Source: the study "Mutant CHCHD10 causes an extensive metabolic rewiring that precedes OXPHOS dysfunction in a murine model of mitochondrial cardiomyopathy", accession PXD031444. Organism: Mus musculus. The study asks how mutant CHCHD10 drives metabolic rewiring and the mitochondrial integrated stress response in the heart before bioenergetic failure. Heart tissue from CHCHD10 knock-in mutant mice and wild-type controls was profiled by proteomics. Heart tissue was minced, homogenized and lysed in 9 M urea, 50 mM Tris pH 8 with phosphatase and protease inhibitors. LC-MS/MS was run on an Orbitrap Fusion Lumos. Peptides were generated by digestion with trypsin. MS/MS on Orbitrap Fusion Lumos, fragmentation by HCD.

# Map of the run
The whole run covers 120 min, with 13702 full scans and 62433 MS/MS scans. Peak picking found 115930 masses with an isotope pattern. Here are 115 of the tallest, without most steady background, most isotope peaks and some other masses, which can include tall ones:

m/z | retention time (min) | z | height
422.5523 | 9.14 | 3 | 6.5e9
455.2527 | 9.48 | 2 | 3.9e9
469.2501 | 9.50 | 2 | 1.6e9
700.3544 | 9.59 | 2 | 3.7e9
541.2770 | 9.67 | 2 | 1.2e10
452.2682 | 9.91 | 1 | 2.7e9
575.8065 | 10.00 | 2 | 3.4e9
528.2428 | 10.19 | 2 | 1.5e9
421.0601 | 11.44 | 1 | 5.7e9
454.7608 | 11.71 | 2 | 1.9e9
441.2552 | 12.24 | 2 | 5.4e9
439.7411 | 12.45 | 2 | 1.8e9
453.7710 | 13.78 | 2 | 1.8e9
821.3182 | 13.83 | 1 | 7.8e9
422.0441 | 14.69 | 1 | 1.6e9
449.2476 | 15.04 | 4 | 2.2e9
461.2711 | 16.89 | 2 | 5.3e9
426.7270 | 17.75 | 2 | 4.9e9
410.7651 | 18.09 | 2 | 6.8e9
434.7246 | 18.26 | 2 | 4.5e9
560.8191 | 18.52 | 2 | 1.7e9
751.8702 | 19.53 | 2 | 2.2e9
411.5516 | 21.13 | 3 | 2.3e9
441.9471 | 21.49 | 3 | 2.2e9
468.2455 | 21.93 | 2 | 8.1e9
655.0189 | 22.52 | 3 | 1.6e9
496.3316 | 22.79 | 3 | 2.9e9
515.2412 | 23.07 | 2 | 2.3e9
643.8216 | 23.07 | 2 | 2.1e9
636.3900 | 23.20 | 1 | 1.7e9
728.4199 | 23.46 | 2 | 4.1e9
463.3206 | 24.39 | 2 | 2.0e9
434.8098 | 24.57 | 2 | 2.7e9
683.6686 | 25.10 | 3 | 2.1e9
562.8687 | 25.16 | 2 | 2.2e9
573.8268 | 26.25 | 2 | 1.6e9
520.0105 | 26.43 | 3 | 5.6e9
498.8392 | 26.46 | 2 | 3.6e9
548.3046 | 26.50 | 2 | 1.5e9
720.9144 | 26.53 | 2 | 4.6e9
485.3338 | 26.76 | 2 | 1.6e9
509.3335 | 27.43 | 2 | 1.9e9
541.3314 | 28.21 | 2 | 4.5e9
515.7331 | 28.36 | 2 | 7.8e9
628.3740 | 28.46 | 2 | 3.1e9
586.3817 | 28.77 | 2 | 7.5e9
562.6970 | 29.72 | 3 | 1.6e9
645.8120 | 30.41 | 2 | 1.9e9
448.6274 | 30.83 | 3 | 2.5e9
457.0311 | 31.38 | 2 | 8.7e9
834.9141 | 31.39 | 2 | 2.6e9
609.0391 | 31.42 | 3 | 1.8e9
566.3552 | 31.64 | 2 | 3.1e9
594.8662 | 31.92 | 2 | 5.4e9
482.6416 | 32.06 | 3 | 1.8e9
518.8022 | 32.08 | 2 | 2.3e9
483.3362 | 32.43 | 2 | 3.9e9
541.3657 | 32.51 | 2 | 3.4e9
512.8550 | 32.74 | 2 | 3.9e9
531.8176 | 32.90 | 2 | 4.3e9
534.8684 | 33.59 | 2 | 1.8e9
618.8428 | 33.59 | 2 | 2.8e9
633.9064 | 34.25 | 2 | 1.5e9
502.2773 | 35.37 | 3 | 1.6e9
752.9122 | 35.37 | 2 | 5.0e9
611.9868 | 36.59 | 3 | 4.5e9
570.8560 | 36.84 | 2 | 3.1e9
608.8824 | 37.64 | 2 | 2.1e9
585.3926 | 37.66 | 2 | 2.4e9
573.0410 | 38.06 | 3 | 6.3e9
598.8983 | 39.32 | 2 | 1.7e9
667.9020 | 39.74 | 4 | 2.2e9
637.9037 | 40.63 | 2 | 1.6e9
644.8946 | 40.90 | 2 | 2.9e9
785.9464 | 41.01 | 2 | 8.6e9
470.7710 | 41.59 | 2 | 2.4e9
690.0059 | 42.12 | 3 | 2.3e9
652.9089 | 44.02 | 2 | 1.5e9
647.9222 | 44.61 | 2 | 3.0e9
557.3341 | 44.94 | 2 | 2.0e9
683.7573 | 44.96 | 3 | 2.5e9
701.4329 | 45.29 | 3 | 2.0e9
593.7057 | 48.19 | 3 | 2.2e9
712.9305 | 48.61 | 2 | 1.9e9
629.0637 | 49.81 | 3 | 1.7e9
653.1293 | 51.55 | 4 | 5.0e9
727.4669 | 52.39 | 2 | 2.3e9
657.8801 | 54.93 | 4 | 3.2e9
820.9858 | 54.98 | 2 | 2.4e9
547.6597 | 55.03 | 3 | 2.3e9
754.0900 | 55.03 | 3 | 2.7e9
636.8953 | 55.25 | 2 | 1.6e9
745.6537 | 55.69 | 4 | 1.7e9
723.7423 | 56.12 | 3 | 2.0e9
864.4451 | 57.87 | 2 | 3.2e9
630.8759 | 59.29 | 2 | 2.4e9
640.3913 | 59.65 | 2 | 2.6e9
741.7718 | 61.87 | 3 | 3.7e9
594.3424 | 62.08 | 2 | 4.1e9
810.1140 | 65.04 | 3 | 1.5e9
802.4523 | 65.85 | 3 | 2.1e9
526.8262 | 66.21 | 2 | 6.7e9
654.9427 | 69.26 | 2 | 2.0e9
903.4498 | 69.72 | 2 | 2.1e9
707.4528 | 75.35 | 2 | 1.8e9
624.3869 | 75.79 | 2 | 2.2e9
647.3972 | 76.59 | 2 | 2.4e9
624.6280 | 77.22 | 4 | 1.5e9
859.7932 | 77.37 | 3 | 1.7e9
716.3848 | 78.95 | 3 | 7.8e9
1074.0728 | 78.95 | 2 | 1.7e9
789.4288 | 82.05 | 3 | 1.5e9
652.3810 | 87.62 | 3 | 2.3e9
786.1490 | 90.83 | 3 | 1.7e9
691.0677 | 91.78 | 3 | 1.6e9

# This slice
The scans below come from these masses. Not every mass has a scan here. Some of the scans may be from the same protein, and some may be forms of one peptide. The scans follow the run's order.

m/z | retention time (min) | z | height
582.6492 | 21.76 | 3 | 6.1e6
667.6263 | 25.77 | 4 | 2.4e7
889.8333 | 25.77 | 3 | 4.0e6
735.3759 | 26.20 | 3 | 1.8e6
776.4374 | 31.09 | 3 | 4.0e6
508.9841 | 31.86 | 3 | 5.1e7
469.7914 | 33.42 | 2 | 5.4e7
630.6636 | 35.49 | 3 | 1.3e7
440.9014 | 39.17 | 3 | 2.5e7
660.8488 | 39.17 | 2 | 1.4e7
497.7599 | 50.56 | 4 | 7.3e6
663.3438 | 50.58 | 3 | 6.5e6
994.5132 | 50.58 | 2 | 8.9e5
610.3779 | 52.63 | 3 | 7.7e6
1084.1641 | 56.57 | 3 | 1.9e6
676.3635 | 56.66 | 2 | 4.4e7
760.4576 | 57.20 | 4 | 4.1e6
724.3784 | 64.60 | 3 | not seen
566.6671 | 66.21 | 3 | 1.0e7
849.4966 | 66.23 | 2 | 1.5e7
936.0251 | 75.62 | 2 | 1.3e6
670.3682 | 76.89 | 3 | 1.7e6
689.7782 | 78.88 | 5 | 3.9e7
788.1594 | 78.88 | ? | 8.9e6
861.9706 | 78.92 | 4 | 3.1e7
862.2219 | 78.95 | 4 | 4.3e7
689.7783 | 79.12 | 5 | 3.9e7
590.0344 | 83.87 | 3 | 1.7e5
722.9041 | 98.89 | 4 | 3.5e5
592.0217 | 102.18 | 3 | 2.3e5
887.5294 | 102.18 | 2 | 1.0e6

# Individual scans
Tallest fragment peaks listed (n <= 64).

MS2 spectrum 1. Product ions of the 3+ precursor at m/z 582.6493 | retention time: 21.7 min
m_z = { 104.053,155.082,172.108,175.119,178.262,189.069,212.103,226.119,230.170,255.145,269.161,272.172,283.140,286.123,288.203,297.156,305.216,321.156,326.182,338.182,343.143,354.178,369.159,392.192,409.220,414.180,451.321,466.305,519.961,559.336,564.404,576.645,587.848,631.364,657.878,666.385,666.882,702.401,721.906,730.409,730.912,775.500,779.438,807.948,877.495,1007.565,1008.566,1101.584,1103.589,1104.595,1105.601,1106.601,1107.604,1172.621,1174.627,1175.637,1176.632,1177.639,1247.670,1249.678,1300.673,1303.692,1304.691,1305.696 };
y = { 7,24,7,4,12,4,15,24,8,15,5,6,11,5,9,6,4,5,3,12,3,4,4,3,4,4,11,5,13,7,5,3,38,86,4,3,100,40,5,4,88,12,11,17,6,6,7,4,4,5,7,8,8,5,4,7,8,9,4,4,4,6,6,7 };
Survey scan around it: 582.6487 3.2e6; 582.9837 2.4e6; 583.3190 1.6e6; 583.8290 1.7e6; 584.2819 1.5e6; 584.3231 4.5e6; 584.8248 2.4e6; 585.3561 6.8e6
Fragment matches:
  451.321 y1 +K(+304.21)
  564.404 y2 +L
  775.500 y4 +PN
  466.305 y5++ +R
  559.336 y7++ +GE
  587.848 y8++ +G
  631.364 y9++ +S
  666.882 y10++ +A
  702.401 y11++ +A
  730.912 y12++ +G
  779.438 y13++ +P
  519.961 y13+++
  807.948 y14++ +G
  189.069 b2 +MG
  286.123 b3 +P
  343.143 b4 +G
  414.180 b5 +A
  657.878 y10-H2O++
  721.906 y12-H2O++
  576.645 prec-H2O+++
  155.082 internal-GP
  212.103 internal-PN
  226.119 internal-PGA
  283.140 internal-GPGA
  297.156 internal-PGAA
  104.053 M immonium
  305.216 cleaved tag
Plausible peptides:
  MGPGAASGGERPNLK(+304.21) | near certain, 99%

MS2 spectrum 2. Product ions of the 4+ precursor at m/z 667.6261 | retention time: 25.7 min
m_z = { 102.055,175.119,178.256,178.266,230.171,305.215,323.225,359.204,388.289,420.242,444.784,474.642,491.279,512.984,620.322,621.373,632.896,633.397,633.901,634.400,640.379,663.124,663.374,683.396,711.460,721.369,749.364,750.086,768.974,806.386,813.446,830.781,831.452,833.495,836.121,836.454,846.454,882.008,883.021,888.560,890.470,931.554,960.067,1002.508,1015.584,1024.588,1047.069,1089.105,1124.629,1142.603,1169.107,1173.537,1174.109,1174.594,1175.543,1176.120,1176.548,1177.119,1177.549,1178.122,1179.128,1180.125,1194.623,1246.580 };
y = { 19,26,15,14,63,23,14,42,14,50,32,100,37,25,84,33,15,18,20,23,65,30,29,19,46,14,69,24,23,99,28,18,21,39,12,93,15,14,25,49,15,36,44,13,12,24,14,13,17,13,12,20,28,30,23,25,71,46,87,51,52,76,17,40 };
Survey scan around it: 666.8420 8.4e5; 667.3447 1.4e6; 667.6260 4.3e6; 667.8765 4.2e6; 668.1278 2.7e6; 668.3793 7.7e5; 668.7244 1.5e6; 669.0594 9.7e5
Fragment matches:
  175.119 y1 +R
  359.204 y3 +PS
  888.560 y5 +PK(+304.21)
  444.784 y5++
  711.460 y7++ +TK(+304.21)
  474.642 y7+++
  768.974 y8++ +D
  512.984 y8+++
  833.495 y9++ +E
  883.021 y10++ +V
  931.554 y11++ +P
  621.373 y11+++
  960.067 y12++ +G
  640.379 y12+++
  1024.588 y13++ +E
  683.396 y13+++
  1089.105 y14++ +E
  1124.629 y15++ +A
  750.086 y15+++
  420.242 b1 +(+304.21)-D
  491.279 b2 +A
  620.322 b3 +E
  749.364 b4 +E
  806.386 b5 +G
  1002.508 b7 +PV
  1246.580 b9 +ED
  890.470 b11++ +TK(+304.21)
  1015.584 y13-H2O++
  721.369 a4
  663.124 prec-H2O++++
  663.374 prec-NH3++++
  102.055 E immonium
  305.215 cleaved tag
Plausible peptides:
  (+304.21)-DAEEGPVEDTK(+304.21)PK(+304.21)PSR | near certain, 99%

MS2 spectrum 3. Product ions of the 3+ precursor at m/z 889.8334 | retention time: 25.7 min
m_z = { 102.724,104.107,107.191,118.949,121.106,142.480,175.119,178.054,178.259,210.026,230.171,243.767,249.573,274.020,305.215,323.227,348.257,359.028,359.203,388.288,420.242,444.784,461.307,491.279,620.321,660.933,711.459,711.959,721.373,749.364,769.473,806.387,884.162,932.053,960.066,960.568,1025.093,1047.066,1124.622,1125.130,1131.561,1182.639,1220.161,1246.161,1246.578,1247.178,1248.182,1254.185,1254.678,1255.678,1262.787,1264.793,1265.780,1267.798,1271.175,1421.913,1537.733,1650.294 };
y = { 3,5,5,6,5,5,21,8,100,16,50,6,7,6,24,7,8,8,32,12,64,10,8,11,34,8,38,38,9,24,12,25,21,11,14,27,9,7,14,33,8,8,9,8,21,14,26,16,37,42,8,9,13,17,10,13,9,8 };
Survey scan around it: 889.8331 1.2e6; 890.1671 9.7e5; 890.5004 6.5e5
Same neutral mass as scan 2, in a different charge state and at about the same time. The peaks in common include that scan's b5, b9, y1, y3, y5++, y7++, y12++ and y15++.
Fragment matches:
  175.119 y1 +R
  359.203 y3 +PS
  444.784 y5++ +PK(+304.21)
  660.933 y6++ +K(+304.21)
  1421.913 y7 +T
  711.459 y7++
  960.066 y12++
  1124.622 y15++ +AEE
  420.242 b1 +(+304.21)-D
  491.279 b2 +A
  620.321 b3 +E
  749.364 b4 +E
  806.387 b5 +G
  1131.561 b8 +PVE
  1246.578 b9 +D
  1247.178 b15++
  721.373 a4
  884.162 prec-NH3+++
  305.215 cleaved tag
  711.959 y7++ M+1
  960.568 y12++ M+1
  1125.130 y15++ M+1
Plausible peptides:
  (+304.21)-DAEEGPVEDTK(+304.21)PK(+304.21)PSR | near certain, 99%

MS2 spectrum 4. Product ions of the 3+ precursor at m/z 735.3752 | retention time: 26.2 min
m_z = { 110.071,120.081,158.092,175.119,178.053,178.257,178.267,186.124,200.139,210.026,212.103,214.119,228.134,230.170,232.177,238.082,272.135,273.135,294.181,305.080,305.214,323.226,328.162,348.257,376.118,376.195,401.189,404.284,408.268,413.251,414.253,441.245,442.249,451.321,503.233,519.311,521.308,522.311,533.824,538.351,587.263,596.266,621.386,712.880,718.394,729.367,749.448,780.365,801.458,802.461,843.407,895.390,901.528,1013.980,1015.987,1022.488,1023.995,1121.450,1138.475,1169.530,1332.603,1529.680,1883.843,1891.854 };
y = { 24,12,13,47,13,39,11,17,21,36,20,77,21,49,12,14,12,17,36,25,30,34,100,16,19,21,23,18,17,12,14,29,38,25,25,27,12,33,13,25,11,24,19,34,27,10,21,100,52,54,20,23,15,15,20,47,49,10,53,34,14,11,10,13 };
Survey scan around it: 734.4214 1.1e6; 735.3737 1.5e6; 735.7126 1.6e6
Fragment matches:
  175.119 y1 +R
  376.195 y3 +SN
  780.365 y6 +FQE
  895.390 y7 +D
  1138.475 y9 +NE
  843.407 y11++ +K(+304.21)D
  404.284 b1 +(+304.21)-V
  519.311 b2 +D
  533.824 b4++ +K(+304.21)D
  712.880 b7++ +NED
  158.092 y1-NH3
  272.135 y2-NH3
  1121.450 y9-NH3
  729.367 prec-H2O+++
  120.081 F immonium
  305.214 cleaved tag
Plausible peptides:
  (+304.21)-VDK(+304.21)DNEDFQESNR | near certain, 99%

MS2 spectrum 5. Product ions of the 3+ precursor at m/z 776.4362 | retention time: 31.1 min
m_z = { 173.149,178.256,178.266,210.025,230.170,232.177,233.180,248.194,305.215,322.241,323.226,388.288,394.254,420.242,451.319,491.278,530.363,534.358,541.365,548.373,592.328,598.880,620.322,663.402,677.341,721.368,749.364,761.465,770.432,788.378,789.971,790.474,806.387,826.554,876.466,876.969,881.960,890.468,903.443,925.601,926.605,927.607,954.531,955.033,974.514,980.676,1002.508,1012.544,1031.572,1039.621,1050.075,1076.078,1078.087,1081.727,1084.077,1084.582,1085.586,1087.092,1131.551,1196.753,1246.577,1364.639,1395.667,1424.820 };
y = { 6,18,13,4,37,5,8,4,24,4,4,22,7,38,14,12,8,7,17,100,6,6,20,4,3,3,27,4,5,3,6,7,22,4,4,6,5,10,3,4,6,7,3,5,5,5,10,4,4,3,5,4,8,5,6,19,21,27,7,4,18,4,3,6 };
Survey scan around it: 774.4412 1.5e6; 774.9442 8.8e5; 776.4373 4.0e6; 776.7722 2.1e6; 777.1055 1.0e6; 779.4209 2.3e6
Relative to scan 2, the neutral mass is about 340.19 Da lighter. Shared peaks include that scan's b1, b2, b3, b4, b5, b7, b9 and b11++. Shifted by that mass, divided by the ion's charge: scan 2's y5 to 548.373 (y2 here), y7++ to 541.365 (y4++ here), y8++ to 598.880 (y5++ here), y9++ to 663.402 (y6++ here), y11++ to 761.465 (y8++ here).
Fragment matches:
  451.319 y1 +K(+304.21)
  548.373 y2 +P
  980.676 y3 +K(+304.21)
  1081.727 y4 +T
  541.365 y4++
  1196.753 y5 +D
  598.880 y5++
  663.402 y6++ +E
  761.465 y8++ +PV
  789.971 y9++ +G
  954.531 y12++ +AEE
  420.242 b1 +(+304.21)-D
  491.278 b2 +A
  620.322 b3 +E
  749.364 b4 +E
  806.387 b5 +G
  903.443 b6 +P
  1002.508 b7 +V
  1131.551 b8 +E
  1246.577 b9 +D
  890.468 b11++ +TK(+304.21)
  530.363 y2-H2O
  788.378 b5-H2O
  881.960 b11-NH3++
  592.328 a3
  721.368 a4
  974.514 a7
  770.432 prec-H2O+++
  534.358 internal-TK(+304.21)
  305.215 cleaved tag
  790.474 y9++ M+1
  955.033 y12++ M+1
Plausible peptides:
  (+304.21)-DAEEGPVEDTK(+304.21)PK(+304.21) | near certain, 99%

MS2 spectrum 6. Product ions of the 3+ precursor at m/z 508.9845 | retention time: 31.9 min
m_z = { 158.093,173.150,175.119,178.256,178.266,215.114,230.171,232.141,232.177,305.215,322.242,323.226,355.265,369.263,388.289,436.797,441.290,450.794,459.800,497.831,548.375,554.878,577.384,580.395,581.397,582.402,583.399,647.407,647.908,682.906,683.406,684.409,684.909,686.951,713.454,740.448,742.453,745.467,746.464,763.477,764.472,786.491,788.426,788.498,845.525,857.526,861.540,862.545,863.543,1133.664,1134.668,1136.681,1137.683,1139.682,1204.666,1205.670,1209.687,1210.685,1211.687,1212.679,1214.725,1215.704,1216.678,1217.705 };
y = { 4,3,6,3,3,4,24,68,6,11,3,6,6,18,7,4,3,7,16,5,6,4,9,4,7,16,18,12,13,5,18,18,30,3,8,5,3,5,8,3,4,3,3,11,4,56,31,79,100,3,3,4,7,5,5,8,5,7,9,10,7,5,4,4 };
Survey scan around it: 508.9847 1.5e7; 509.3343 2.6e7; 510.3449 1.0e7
Fragment matches:
  175.119 y1 +R
  232.141 y2 +G
  788.426 y8
  369.263 b1++ +(+304.21)-K(+304.21)
  441.290 b3++ +GS
  497.831 b4++ +L
  647.407 b7++ +LAD
  158.093 y1-NH3
  215.114 y2-NH3
  305.215 cleaved tag
  647.908 b7++ M+1
Plausible peptides:
  (+304.21)-K(+304.21)GSLLADGR | near certain, 99%

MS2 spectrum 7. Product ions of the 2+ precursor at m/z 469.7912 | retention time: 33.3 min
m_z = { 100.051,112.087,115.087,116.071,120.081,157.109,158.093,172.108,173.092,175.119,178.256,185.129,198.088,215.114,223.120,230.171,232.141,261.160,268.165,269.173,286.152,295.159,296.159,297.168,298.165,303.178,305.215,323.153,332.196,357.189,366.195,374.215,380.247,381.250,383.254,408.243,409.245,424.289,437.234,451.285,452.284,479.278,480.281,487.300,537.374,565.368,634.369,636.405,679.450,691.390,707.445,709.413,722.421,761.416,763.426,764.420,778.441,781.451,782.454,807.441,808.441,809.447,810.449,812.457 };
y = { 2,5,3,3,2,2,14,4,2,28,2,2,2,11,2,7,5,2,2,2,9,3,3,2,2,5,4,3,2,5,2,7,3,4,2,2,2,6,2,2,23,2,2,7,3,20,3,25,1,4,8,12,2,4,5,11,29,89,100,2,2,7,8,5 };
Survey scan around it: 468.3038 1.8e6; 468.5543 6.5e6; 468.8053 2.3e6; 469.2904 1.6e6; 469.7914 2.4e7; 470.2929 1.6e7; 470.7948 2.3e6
Fragment matches: nothing assigned
Plausible peptides: unidentified

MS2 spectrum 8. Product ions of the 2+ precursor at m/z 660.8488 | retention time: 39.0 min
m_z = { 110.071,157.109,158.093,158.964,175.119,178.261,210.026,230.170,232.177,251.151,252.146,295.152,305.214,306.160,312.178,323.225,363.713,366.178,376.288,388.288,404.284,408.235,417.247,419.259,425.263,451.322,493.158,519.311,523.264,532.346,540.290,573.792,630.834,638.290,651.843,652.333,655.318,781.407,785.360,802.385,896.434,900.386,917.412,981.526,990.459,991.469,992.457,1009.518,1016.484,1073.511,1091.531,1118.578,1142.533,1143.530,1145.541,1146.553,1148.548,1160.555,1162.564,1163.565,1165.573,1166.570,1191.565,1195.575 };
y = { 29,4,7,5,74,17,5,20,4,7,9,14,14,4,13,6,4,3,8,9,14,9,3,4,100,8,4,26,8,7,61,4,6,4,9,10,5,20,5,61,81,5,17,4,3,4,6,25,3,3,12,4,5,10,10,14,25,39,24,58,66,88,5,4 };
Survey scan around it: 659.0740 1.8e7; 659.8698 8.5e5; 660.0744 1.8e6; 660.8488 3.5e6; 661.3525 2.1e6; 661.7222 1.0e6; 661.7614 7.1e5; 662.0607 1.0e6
Fragment matches:
  175.119 y1 +R
  312.178 y2 +H
  425.263 y3 +I
  540.290 y4 +D
  655.318 y5 +D
  802.385 y6 +F
  917.412 y7 +D
  404.284 b1 +(+304.21)-V
  519.311 b2 +D
  781.407 b4 +FD
  896.434 b5 +D
  1009.518 b6 +I
  573.792 b7++ +H
  157.109 y1-H2O
  158.093 y1-NH3
  295.152 y2-NH3
  408.235 y3-NH3
  523.264 y4-NH3
  638.290 y5-NH3
  785.360 y6-NH3
  900.386 y7-NH3
  376.288 a1
  981.526 a6
  651.843 prec-H2O++
  652.333 prec-NH3++
  251.151 internal-IH
  366.178 internal-DIH
  493.158 internal-DFDD
  110.071 H immonium
  305.214 cleaved tag
Plausible peptides:
  (+304.21)-VDFDDIHR | near certain, 99%

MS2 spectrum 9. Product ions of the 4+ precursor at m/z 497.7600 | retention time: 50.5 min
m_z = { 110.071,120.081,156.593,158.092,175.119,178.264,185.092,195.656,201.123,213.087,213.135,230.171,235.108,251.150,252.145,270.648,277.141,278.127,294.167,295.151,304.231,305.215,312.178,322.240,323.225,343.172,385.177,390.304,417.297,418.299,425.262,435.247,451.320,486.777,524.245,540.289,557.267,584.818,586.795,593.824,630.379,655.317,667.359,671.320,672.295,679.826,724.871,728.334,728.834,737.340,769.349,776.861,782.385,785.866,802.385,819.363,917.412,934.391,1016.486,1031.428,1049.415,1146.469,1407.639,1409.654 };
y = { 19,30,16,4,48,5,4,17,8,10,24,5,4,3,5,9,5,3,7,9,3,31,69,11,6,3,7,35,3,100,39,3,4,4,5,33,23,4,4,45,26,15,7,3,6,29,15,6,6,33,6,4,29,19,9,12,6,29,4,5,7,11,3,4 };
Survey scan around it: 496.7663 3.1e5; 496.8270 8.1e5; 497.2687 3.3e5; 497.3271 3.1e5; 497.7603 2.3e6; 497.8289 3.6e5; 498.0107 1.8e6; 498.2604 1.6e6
Relative to scan 8, this peptide measures about 667.33 Da heavier. Recurring here: scan 8's y1, y2, y3, y4, y5, y6 and y7.
Fragment matches:
  175.119 y1 +R
  312.178 y2 +H
  156.593 y2++
  425.262 y3 +I
  213.135 y3++
  540.289 y4 +D
  270.648 y4++
  655.317 y5 +D
  802.385 y6 +F
  917.412 y7 +D
  1016.486 y8 +V
  586.795 y9++ +R
  679.826 y11++ +GE
  737.340 y12++ +D
  785.866 y13++ +P
  524.245 y13+++
  418.299 b1 +(+304.21)-I
  630.379 b3 +PD
  486.777 b6++ +GER
  593.824 b8++ +VD
  667.359 b9++ +F
  724.871 b10++ +D
  782.385 b11++ +D
  158.092 y1-NH3
  294.167 y2-H2O
  295.151 y2-NH3
  671.320 y11-NH3++
  728.334 y12-H2O++
  776.861 y13-H2O++
  584.818 b8-H2O++
  390.304 a1
  185.092 internal-PD-CO
  213.087 internal-PD
  251.150 internal-IH
  343.172 internal-GER
  110.071 H immonium
  120.081 F immonium
  305.215 cleaved tag
  728.834 y12-H2O++ M+1
Plausible peptides:
  (+304.21)-IPDGERVDFDDIHR | near certain, 99%

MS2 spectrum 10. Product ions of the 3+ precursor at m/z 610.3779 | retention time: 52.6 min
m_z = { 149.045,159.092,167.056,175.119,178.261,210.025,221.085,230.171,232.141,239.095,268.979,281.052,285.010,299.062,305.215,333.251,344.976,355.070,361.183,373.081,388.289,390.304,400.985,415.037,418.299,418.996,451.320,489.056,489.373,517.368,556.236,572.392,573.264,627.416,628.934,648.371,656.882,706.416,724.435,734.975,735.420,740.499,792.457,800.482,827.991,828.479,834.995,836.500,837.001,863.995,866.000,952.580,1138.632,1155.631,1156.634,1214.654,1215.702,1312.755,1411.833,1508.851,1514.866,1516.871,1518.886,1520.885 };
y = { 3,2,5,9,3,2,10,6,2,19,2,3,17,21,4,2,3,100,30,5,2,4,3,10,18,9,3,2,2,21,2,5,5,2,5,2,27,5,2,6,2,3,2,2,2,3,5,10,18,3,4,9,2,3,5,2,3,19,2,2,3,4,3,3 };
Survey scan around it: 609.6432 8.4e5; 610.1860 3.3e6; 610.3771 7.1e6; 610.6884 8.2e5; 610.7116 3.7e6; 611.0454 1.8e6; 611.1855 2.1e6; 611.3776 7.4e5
Fragment matches:
  175.119 y1 +R
  361.183 y3 +GE
  573.264 y5 +PD
  1215.702 y8 +PK(+304.21)I
  1312.755 y9 +P
  656.882 y9++
  1411.833 y10 +V
  706.416 y10++
  418.299 b1 +(+304.21)-L
  517.368 b2 +V
  572.392 b5++ +PPK(+304.21)
  628.934 b6++ +I
  734.975 b8++ +PD
  556.236 y5-NH3
  648.371 y9-NH3++
  390.304 a1
  489.373 a2
  627.416 internal-PPK(+304.21)
  740.499 internal-PPK(+304.21)I
  952.580 internal-PPK(+304.21)IPD
  305.215 cleaved tag
Plausible peptides:
  (+304.21)-LVPPK(+304.21)IPDGER | near certain, 99%

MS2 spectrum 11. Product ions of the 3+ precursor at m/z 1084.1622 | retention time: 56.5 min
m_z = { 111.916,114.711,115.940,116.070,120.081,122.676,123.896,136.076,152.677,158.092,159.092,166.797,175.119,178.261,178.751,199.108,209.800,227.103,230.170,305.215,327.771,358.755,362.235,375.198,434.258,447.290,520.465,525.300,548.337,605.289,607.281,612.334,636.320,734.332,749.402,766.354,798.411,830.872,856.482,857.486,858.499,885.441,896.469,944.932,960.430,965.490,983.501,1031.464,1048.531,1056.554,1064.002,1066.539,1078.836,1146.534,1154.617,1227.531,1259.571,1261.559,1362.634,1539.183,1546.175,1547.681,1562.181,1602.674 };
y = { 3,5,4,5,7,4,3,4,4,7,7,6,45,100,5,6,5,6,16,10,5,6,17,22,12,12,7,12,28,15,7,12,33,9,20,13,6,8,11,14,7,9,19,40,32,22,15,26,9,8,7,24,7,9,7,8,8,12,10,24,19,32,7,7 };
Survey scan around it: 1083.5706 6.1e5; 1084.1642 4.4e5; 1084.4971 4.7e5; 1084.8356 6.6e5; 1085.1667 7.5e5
Fragment matches:
  175.119 y1 +R
  375.198 y3 +AE
  605.289 y5 +TE
  734.332 y6 +E
  960.430 y8 +PE
  1031.464 y9 +A
  1261.559 y11 +TE
  766.354 y13++ +NR
  830.872 y14++ +E
  944.932 y16++ +VE
  362.235 b1 +(+304.21)-G
  525.300 b2 +Y
  612.334 b3 +S
  798.411 b4 +W
  885.441 b5 +S
  1362.634 b9
  158.092 y1-NH3
  120.081 F immonium
  136.076 Y immonium
  159.092 W immonium
  305.215 cleaved tag
Plausible peptides:
  (+304.21)-GYSWSQFSDVEENRTEAPEETEAER | near certain, 99%

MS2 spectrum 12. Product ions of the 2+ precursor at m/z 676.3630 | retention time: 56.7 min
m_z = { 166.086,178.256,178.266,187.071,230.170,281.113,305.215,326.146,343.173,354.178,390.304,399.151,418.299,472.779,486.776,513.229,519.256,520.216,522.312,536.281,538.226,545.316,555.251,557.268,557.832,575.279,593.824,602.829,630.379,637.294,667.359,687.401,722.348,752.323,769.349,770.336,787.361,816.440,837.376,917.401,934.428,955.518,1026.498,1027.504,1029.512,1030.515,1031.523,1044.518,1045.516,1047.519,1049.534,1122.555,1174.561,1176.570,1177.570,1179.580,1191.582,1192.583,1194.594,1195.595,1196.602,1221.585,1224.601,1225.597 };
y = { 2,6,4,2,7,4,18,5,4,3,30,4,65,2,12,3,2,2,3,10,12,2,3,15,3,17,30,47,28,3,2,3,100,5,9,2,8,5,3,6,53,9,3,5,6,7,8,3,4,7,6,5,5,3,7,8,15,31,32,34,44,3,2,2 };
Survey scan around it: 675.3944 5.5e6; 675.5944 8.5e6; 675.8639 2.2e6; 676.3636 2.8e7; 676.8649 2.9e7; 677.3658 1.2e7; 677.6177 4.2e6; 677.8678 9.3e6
Against scan 9, this peptide measures about 636.30 Da lighter. Shared peaks include that scan's b1, b3, b6++ and b8++. Moved by the same mass: that scan's y6 to 166.086 (y1 here), y7 to 281.113 (y2 here).
Fragment matches:
  166.086 y1 +F
  281.113 y2 +D
  536.281 y4 +RV
  722.348 y6 +GE
  837.376 y7 +D
  934.428 y8 +P
  418.299 b1 +(+304.21)-I
  630.379 b3 +PD
  687.401 b4 +G
  816.440 b5 +E
  486.776 b6++ +R
  593.824 b8++ +VD
  519.256 y4-NH3
  917.401 y8-NH3
  955.518 b6-NH3
  390.304 a1
  667.359 prec-H2O++
  187.071 internal-GE
  343.173 internal-GER
  399.151 internal-PDGE
  555.251 internal-PDGER
  305.215 cleaved tag
Plausible peptides:
  (+304.21)-IPDGERVDF | near certain, 99%

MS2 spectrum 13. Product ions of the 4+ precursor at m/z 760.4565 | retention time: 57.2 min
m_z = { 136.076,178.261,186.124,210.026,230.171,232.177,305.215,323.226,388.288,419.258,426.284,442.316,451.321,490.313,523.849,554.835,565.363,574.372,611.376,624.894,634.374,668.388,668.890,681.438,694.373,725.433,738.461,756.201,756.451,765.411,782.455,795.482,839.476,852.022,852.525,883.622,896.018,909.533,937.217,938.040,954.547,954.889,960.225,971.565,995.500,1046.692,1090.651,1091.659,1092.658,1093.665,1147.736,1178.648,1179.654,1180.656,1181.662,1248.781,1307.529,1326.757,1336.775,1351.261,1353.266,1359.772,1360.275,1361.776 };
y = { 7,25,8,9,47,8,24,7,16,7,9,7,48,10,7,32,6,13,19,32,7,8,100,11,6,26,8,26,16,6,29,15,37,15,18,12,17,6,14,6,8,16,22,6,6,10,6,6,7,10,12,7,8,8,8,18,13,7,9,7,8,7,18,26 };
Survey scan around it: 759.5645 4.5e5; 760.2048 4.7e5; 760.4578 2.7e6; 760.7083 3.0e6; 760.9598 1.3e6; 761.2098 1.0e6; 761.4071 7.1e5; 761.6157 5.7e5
Fragment matches:
  451.321 y1 +K(+304.21)
  883.622 y2 +K(+304.21)
  442.316 y2++
  1046.692 y3 +Y
  523.849 y3++
  1147.736 y4 +T
  574.372 y4++
  1248.781 y5 +T
  624.894 y5++
  681.438 y6++ +I
  738.461 y7++ +N
  795.482 y8++ +N
  852.022 y9++ +I
  909.533 y10++ +D
  419.258 b1 +(+304.21)-N
  426.284 b2++ +K(+304.21)
  490.313 b3++ +Q
  554.835 b4++ +E
  611.376 b5++ +L
  1336.775 b6 +D
  668.890 b6++
  725.433 b7++ +I
  782.455 b8++ +N
  839.476 b9++ +N
  896.018 b10++ +I
  565.363 y4-H2O++
  1090.651 b4-H2O
  756.201 prec-NH3++++
  136.076 Y immonium
  305.215 cleaved tag
  756.451 prec-NH3++++ M+1
  852.525 y9++ M+1
  1091.659 b4-H2O M+1
  1092.658 b4-H2O M+2
Plausible peptides:
  (+304.21)-NK(+304.21)QELDINNITTYK(+304.21)K(+304.21) | near certain, 99%

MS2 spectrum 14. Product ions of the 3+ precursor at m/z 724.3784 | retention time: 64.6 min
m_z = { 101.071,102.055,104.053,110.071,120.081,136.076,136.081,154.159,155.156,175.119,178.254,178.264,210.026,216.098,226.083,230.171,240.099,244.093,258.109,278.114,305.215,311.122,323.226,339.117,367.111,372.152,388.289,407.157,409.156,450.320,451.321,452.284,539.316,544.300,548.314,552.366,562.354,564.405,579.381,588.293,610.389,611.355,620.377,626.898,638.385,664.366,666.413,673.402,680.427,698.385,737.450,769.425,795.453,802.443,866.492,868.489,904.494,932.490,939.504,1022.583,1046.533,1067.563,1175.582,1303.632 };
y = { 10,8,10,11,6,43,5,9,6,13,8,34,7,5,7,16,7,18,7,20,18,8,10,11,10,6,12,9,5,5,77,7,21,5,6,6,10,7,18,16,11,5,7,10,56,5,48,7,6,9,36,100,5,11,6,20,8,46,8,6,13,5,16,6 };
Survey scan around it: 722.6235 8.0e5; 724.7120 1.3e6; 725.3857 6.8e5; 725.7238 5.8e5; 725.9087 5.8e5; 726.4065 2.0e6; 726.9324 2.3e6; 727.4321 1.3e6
Fragment matches:
  451.321 y1 +K(+304.21)
  579.381 y2 +Q
  666.413 y3 +S
  737.450 y4 +A
  868.489 y5 +M
  452.284 b1 +(+304.21)-F
  539.316 b2 +S
  638.385 b3 +V
  769.425 b4 +M
  932.490 b5 +Y
  1046.533 b6 +N
  1175.582 b7 +E
  1303.632 b8 +Q
  562.354 y2-NH3
  620.377 b3-H2O
  610.389 a3
  904.494 a5
  216.098 internal-SQ
  226.083 internal-NE-H2O
  240.099 internal-EQ-H2O
  244.093 internal-NE
  258.109 internal-EQ
  278.114 internal-YN
  372.152 internal-NEQ
  407.157 internal-YNE
  409.156 internal-MYN
  101.071 Q immonium
  102.055 E immonium
  104.053 M immonium
  120.081 F immonium
  136.076 Y immonium
  305.215 cleaved tag
Plausible peptides:
  (+304.21)-FSVMYNEQMASQK(+304.21) | near certain, 99%

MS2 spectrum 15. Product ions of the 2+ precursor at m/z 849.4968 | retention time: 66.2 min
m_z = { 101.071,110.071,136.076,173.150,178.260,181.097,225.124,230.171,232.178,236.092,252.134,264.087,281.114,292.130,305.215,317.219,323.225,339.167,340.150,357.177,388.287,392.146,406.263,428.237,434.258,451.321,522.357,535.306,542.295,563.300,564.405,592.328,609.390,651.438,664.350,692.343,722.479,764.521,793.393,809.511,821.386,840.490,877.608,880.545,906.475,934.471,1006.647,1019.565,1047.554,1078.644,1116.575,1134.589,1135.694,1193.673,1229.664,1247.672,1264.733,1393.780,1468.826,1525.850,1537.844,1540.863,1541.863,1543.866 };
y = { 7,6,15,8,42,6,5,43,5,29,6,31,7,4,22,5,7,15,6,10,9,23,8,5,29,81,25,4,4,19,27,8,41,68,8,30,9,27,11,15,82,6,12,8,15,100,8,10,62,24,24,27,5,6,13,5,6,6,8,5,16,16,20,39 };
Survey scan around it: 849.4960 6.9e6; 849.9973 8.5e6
Fragment matches:
  451.321 y1 +K(+304.21)
  564.405 y2 +L
  651.438 y3 +S
  764.521 y4 +I
  877.608 y5 +L
  1006.647 y6 +E
  1135.694 y7 +E
  1264.733 y8 +E
  434.258 b1 +(+304.21)-E
  563.300 b2 +E
  692.343 b3 +E
  821.386 b4 +E
  934.471 b5 +L
  1047.554 b6 +I
  1134.589 b7 +S
  1247.672 b8 +L
  1116.575 b7-H2O
  1229.664 b8-H2O
  406.263 a1
  535.306 a2
  664.350 a3
  793.393 a4
  906.475 a5
  1019.565 a6
  840.490 prec-H2O++
  305.215 cleaved tag
Plausible peptides:
  (+304.21)-EEEELISLK(+304.21) | near certain, 99%

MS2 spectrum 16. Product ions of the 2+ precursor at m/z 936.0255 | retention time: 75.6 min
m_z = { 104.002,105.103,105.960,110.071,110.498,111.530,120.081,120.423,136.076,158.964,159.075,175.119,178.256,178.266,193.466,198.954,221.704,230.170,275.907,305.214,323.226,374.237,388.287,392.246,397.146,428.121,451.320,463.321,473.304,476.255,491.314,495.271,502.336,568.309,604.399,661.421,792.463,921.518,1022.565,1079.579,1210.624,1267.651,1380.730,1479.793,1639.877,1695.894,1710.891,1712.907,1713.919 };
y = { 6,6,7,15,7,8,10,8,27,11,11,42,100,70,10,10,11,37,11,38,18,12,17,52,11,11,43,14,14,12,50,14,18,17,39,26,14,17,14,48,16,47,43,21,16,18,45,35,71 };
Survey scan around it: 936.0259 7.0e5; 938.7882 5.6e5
Fragment matches:
  175.119 y1 +R
  502.336 y4 +ILT
  921.518 y9
  1022.565 y10 +T
  1079.579 y11 +G
  1210.624 y12 +M
  1267.651 y13 +G
  1380.730 y14 +I
  1479.793 y15 +V
  392.246 b1 +(+304.21)-S
  491.314 b2 +V
  604.399 b3 +I
  661.421 b4 +G
  792.463 b5 +M
  473.304 b2-H2O
  463.321 a2
  159.075 internal-GT
  136.076 Y immonium
  305.214 cleaved tag
Plausible peptides:
  (+304.21)-SVIGMGTGAGAYILTR | near certain, 99%

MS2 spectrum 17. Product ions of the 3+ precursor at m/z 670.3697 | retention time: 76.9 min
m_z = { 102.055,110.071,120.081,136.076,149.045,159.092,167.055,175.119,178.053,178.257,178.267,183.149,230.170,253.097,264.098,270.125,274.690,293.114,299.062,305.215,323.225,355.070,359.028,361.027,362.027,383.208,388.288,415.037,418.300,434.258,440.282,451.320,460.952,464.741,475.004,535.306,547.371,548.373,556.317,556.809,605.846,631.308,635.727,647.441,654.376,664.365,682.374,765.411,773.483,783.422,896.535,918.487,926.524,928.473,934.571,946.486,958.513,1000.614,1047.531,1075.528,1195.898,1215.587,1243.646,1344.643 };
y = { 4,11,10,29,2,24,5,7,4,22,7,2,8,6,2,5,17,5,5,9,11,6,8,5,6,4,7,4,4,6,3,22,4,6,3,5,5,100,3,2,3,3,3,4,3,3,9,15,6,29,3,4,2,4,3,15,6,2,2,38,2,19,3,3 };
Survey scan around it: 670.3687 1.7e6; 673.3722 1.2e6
Fragment matches:
  451.320 y1 +K(+304.21)
  548.373 y2 +P
  274.690 y2++
  647.441 y3 +V
  934.571 y5 +WT
  664.365 y8++ +TYE
  434.258 b1 +(+304.21)-E
  535.306 b2 +T
  682.374 b3 +F
  783.422 b4 +T
  946.486 b5 +Y
  1075.528 b6 +E
  765.411 b4-H2O
  928.473 b5-H2O
  1344.643 b8-H2O
  654.376 a3
  918.487 a5
  1047.531 a6
  293.114 internal-YE
  102.055 E immonium
  120.081 F immonium
  136.076 Y immonium
  159.092 W immonium
  305.215 cleaved tag
Plausible peptides:
  (+304.21)-ETFTYEWTVPK(+304.21) | near certain, 99%

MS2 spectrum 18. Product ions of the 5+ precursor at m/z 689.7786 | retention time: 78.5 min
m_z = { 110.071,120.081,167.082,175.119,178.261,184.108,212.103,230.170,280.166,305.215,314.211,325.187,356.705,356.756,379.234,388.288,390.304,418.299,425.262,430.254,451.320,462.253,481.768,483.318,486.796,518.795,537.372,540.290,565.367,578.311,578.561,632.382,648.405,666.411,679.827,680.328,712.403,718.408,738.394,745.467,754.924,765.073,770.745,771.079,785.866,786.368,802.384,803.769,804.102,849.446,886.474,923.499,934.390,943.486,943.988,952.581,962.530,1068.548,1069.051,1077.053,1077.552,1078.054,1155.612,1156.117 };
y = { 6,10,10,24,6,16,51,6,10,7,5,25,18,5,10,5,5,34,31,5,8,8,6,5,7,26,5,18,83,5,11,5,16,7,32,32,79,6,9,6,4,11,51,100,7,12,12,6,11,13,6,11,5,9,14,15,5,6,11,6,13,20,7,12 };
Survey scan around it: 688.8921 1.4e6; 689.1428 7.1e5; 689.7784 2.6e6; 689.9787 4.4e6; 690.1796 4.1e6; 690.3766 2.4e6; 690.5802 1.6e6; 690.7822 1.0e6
Relative to scan 9, this peptide measures about 1456.85 Da heavier. The peaks in common include scan 9's b1, y1, y3, y4, y6, y11++ and y13++.
Fragment matches:
  175.119 y1 +R
  425.262 y3 +IH
  540.290 y4 +D
  802.384 y6 +FD
  679.827 y11++
  785.866 y13++ +PD
  738.394 y16+++ +PK(+304.21)I
  1155.612 y17++ +P
  770.745 y17+++
  803.769 y18+++ +V
  418.299 b1 +(+304.21)-L
  565.367 b2 +F
  712.403 b3 +M(+15.99)
  923.499 b5 +PN
  648.405 b3-CH4SO
  390.304 a1
  537.372 a2
  184.108 internal-PN-CO
  212.103 internal-PN
  325.187 internal-PNL
  952.581 internal-PPK(+304.21)IPD
  110.071 H immonium
  120.081 F immonium
  305.215 cleaved tag
  680.328 y11++ M+1
  771.079 y17+++ M+1
  786.368 y13++ M+1
  804.102 y18+++ M+1
  1156.117 y17++ M+1
Plausible peptides:
  (+304.21)-LFM(+15.99)PNLVPPK(+304.21)IPDGERVDFDDIHR | near certain, 99%

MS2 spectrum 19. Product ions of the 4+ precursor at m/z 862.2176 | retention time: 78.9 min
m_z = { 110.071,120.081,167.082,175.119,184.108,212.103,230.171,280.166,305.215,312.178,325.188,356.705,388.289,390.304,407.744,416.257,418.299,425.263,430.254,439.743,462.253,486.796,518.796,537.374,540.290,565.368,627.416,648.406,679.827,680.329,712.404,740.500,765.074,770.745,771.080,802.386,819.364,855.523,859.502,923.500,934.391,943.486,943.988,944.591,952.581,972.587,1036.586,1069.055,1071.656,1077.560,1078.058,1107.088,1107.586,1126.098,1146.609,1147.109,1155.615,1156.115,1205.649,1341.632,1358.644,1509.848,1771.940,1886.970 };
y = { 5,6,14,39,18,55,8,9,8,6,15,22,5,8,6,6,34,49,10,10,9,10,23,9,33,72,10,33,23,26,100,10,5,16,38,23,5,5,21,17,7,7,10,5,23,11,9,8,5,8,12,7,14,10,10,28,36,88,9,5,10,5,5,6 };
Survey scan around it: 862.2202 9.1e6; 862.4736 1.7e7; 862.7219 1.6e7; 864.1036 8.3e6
Fragment matches:
  175.119 y1 +R
  312.178 y2 +H
  425.263 y3 +I
  540.290 y4 +D
  802.386 y6 +FD
  1358.644 y11
  679.827 y11++
  1107.088 y16++
  1155.615 y17++ +P
  770.745 y17+++
  418.299 b1 +(+304.21)-L
  565.368 b2 +F
  712.404 b3 +M(+15.99)
  923.500 b5 +PN
  1036.586 b6 +L
  1341.632 y11-NH3
  1146.609 y17-H2O++
  1147.109 y17-NH3++
  648.406 b3-CH4SO
  859.502 b5-CH4SO
  972.587 b6-CH4SO
  1071.656 b7-CH4SO
  390.304 a1
  537.374 a2
  184.108 internal-PN-CO
  212.103 internal-PN
  325.188 internal-PNL
  627.416 internal-PPK(+304.21)
  740.500 internal-PPK(+304.21)I
  855.523 internal-PK(+304.21)IPD
  952.581 internal-PPK(+304.21)IPD
  110.071 H immonium
  120.081 F immonium
  305.215 cleaved tag
  680.329 y11++ M+1
  771.080 y17+++ M+1
  1107.586 y16++ M+1
  1156.115 y17++ M+1
Plausible peptides:
  (+304.21)-LFM(+15.99)PNLVPPK(+304.21)IPDGERVDFDDIHR selected as M+1 | likely, 70%
  another sequence or form | long shot, 30%

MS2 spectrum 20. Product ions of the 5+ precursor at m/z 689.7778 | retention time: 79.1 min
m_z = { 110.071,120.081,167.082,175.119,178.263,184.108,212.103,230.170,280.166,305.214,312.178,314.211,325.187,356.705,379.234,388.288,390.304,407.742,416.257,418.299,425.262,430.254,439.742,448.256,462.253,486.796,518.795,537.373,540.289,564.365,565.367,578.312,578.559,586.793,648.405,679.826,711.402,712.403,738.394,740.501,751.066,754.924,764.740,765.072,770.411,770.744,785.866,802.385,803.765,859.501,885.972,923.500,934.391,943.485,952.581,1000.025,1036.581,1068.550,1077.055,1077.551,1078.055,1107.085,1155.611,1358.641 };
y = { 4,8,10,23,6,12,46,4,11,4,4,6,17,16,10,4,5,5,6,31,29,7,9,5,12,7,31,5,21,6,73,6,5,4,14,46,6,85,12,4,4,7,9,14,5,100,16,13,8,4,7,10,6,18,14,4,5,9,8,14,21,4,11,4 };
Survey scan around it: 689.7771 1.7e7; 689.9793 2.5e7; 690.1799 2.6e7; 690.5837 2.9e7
The same precursor as scan 18. The peaks in common include scan 18's y4, y6, y11++, y13++, y16+++, y17++, y17+++ and y18+++.
Fragment matches:
  175.119 y1 +R
  312.178 y2 +H
  425.262 y3 +I
  540.289 y4 +D
  802.385 y6 +FD
  586.793 y9++ +RVD
  1358.641 y11 +GE
  679.826 y11++
  785.866 y13++ +PD
  1107.085 y16++ +PK(+304.21)I
  738.394 y16+++
  1155.611 y17++ +P
  770.744 y17+++
  803.765 y18+++ +V
  418.299 b1 +(+304.21)-L
  565.367 b2 +F
  712.403 b3 +M(+15.99)
  923.500 b5 +PN
  1036.581 b6 +L
  648.405 b3-CH4SO
  859.501 b5-CH4SO
  390.304 a1
  537.373 a2
  184.108 internal-PN-CO
  212.103 internal-PN
  325.187 internal-PNL
  740.501 internal-PPK(+304.21)I
  952.581 internal-PPK(+304.21)IPD
  110.071 H immonium
  120.081 F immonium
  305.214 cleaved tag
Plausible peptides:
  (+304.21)-LFM(+15.99)PNLVPPK(+304.21)IPDGERVDFDDIHR | near certain, 99%

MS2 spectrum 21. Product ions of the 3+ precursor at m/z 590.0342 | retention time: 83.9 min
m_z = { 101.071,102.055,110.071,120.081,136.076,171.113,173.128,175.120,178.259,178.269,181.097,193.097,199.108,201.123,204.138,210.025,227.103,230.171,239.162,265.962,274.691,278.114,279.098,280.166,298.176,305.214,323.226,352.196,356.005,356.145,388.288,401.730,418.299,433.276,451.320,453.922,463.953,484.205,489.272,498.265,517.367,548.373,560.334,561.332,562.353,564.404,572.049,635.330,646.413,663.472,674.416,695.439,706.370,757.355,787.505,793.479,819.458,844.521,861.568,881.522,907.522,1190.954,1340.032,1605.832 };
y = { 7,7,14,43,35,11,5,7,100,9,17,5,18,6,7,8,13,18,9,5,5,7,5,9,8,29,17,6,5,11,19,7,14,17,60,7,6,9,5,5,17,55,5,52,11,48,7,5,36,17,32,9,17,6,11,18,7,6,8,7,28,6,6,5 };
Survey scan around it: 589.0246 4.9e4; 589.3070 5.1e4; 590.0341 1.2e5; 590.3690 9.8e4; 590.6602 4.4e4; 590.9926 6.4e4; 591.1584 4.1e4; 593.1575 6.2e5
Fragment matches:
  451.320 y1 +K(+304.21)
  564.404 y2 +L
  663.472 y3 +V
  861.568 y5 +PT
  418.299 b1 +(+304.21)-I
  517.367 b2 +V
  646.413 b3 +E
  793.479 b4 +F
  907.522 b5 +N
  280.166 internal-PTV-H2O
  298.176 internal-PTV
  102.055 E immonium
  120.081 F immonium
  305.214 cleaved tag
Plausible peptides:
  (+304.21)-IVEFNPTVLK(+304.21) | near certain, 98%

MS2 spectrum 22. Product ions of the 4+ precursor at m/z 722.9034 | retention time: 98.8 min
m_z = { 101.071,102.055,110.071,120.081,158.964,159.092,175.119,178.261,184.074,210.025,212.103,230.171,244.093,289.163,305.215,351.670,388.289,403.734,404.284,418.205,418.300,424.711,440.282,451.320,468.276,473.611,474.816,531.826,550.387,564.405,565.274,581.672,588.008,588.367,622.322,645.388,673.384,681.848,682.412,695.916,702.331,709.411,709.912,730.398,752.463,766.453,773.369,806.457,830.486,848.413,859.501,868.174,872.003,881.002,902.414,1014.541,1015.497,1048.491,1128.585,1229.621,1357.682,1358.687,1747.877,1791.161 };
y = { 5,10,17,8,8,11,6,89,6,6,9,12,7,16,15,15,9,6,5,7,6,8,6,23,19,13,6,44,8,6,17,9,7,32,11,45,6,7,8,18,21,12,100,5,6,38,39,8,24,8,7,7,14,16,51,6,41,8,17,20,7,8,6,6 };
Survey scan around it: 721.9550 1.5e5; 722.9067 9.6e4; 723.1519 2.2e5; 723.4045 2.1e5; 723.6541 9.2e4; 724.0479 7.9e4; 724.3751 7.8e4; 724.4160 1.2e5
Fragment matches:
  175.119 y1 +R
  289.163 y2 +N
  418.205 y3 +E
  565.274 y4 +F
  702.331 y5 +H
  351.670 y5++
  773.369 y6 +A
  902.414 y7 +E
  1015.497 y8 +I
  1128.585 y9 +L
  1229.621 y10 +T
  1357.682 y11 +Q
  404.284 b1 +(+304.21)-V
  531.826 b4++ +EK(+304.21)D(-18.01)
  588.367 b5++ +L
  645.388 b6++ +N
  709.912 b7++ +E
  766.453 b8++ +L
  830.486 b9++ +Q
  881.002 b10++ +T
  872.003 b10-H2O++
  244.093 internal-NE
  101.071 Q immonium
  102.055 E immonium
  110.071 H immonium
  120.081 F immonium
  305.215 cleaved tag
  1358.687 y11 M+1
Plausible peptides:
  (+304.21)-VEK(+304.21)D(-18.01)LNELQTLIEAHFENR | toss-up, 50%
  (+304.21)-VE(-18.01)K(+304.21)DLNELQTLIEAHFENR | toss-up, 40%
The site of the modification is ambiguous.

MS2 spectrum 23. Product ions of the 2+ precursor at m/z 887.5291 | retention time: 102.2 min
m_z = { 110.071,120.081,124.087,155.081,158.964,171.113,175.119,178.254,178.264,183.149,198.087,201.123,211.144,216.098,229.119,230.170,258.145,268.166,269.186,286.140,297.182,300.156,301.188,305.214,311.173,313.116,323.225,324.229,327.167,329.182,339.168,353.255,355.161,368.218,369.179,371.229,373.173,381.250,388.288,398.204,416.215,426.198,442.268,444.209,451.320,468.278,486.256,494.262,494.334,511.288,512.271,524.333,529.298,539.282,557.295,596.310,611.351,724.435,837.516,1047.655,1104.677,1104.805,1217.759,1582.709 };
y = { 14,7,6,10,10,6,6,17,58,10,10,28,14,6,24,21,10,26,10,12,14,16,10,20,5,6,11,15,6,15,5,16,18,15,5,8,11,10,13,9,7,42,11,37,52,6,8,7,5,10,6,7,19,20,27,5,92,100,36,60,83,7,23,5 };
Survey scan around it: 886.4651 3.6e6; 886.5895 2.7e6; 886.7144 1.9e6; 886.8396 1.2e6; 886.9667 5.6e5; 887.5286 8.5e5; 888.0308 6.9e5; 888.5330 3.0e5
Fragment matches:
  451.320 y1 +K(+304.21)
  611.351 y2 +C(+57.02)
  724.435 y3 +L
  837.516 y4 +I
  1047.655 y6 +PL
  1104.677 y7 +G
  1217.759 y8 +I
  229.119 b2 +DI
  300.156 b3 +A
  444.209 b5 +SG
  557.295 b6 +L
  369.179 b4-H2O
  426.198 b5-H2O
  539.282 b6-H2O
  201.123 a2
  416.215 a5
  529.298 a6
  155.081 internal-GP
  171.113 internal-GL
  183.149 internal-PL-CO
  198.087 internal-ASG-H2O
  211.144 internal-PL
  216.098 internal-ASG
  258.145 internal-SGL
  268.166 internal-IGP
  324.229 internal-PLI
  329.182 internal-IASG
  371.229 internal-SGLI
  381.250 internal-LIGP
  305.214 cleaved tag
Plausible peptides:
  DIASGLIGPLILC(+57.02)K(+304.21) | near certain, 99%

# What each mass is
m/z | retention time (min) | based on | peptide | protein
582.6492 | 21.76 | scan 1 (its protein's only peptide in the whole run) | MGPGAASGGERPNLK(+304.21) | Rab1b (rests on one peptide)
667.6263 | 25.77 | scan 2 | (+304.21)-DAEEGPVEDTK(+304.21)PK(+304.21)PSR | Tnnt2
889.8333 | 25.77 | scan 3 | (+304.21)-DAEEGPVEDTK(+304.21)PK(+304.21)PSR | Tnnt2
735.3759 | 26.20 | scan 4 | (+304.21)-VDK(+304.21)DNEDFQESNR | Cp
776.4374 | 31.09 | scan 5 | (+304.21)-DAEEGPVEDTK(+304.21)PK(+304.21) | Tnnt2
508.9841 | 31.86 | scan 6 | (+304.21)-K(+304.21)GSLLADGR | Cp
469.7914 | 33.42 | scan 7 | not assigned | -
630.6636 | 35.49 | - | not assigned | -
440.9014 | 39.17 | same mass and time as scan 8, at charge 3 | (+304.21)-VDFDDIHR | Tnnt2 (or a close relative)
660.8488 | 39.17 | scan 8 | (+304.21)-VDFDDIHR | Tnnt2 (or a close relative)
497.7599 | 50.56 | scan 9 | (+304.21)-IPDGERVDFDDIHR | Tnnt2
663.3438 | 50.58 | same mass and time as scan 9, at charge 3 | (+304.21)-IPDGERVDFDDIHR | Tnnt2
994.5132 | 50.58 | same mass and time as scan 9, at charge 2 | (+304.21)-IPDGERVDFDDIHR | Tnnt2
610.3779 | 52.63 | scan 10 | (+304.21)-LVPPK(+304.21)IPDGER | Tnnt2
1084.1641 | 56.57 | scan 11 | (+304.21)-GYSWSQFSDVEENRTEAPEETEAER | Bcl2l1
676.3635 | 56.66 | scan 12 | (+304.21)-IPDGERVDF | Tnnt2
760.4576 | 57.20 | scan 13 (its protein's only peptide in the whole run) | (+304.21)-NK(+304.21)QELDINNITTYK(+304.21)K(+304.21) | Calb1 (rests on one peptide)
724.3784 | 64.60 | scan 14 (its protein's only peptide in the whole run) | (+304.21)-FSVMYNEQMASQK(+304.21) | Tmt1a (rests on one peptide)
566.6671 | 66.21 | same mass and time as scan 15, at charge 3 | (+304.21)-EEEELISLK(+304.21) | Tnnt2
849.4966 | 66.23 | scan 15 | (+304.21)-EEEELISLK(+304.21) | Tnnt2
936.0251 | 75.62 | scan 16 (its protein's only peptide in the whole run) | (+304.21)-SVIGMGTGAGAYILTR | Ndrg1 (rests on one peptide)
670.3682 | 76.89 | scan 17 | (+304.21)-ETFTYEWTVPK(+304.21) | Cp
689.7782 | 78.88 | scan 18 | (+304.21)-LFM(+15.99)PNLVPPK(+304.21)IPDGERVDFDDIHR | Tnnt2
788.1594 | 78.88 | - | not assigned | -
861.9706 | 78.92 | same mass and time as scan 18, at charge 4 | (+304.21)-LFM(+15.99)PNLVPPK(+304.21)IPDGERVDFDDIHR | Tnnt2
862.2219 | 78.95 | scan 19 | (+304.21)-LFM(+15.99)PNLVPPK(+304.21)IPDGERVDFDDIHR selected as M+1 (uncertain) | Tnnt2, if the peptide is right
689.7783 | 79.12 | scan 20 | (+304.21)-LFM(+15.99)PNLVPPK(+304.21)IPDGERVDFDDIHR | Tnnt2
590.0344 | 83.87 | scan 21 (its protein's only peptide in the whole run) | (+304.21)-IVEFNPTVLK(+304.21) | Glt8d2 (rests on one peptide)
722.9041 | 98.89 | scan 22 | (+304.21)-VEK(+304.21)D(-18.01)LNELQTLIEAHFENR (site uncertain) | Tnnt2
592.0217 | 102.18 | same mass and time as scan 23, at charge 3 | DIASGLIGPLILC(+57.02)K(+304.21) | Cp
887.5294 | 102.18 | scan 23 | DIASGLIGPLILC(+57.02)K(+304.21) | Cp

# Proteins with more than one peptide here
- Scans 2, 3, 5, 8, 9, 10, 12, 15, 18, 20 and 22: 9 peptides of Troponin T, cardiac muscle (Tnnt2, P50752). These scans cover residues 66-105, 108-126 and 129-137 of its 301 residues. 1 of the peptides could also come from a close relative. Scan 19 may belong here too.
- Scans 4, 6, 17 and 23: 4 peptides of Ceruloplasmin (Cp, Q61147). These scans cover residues 187-200, 245-257, 508-518 and 557-565 of its 1061 residues.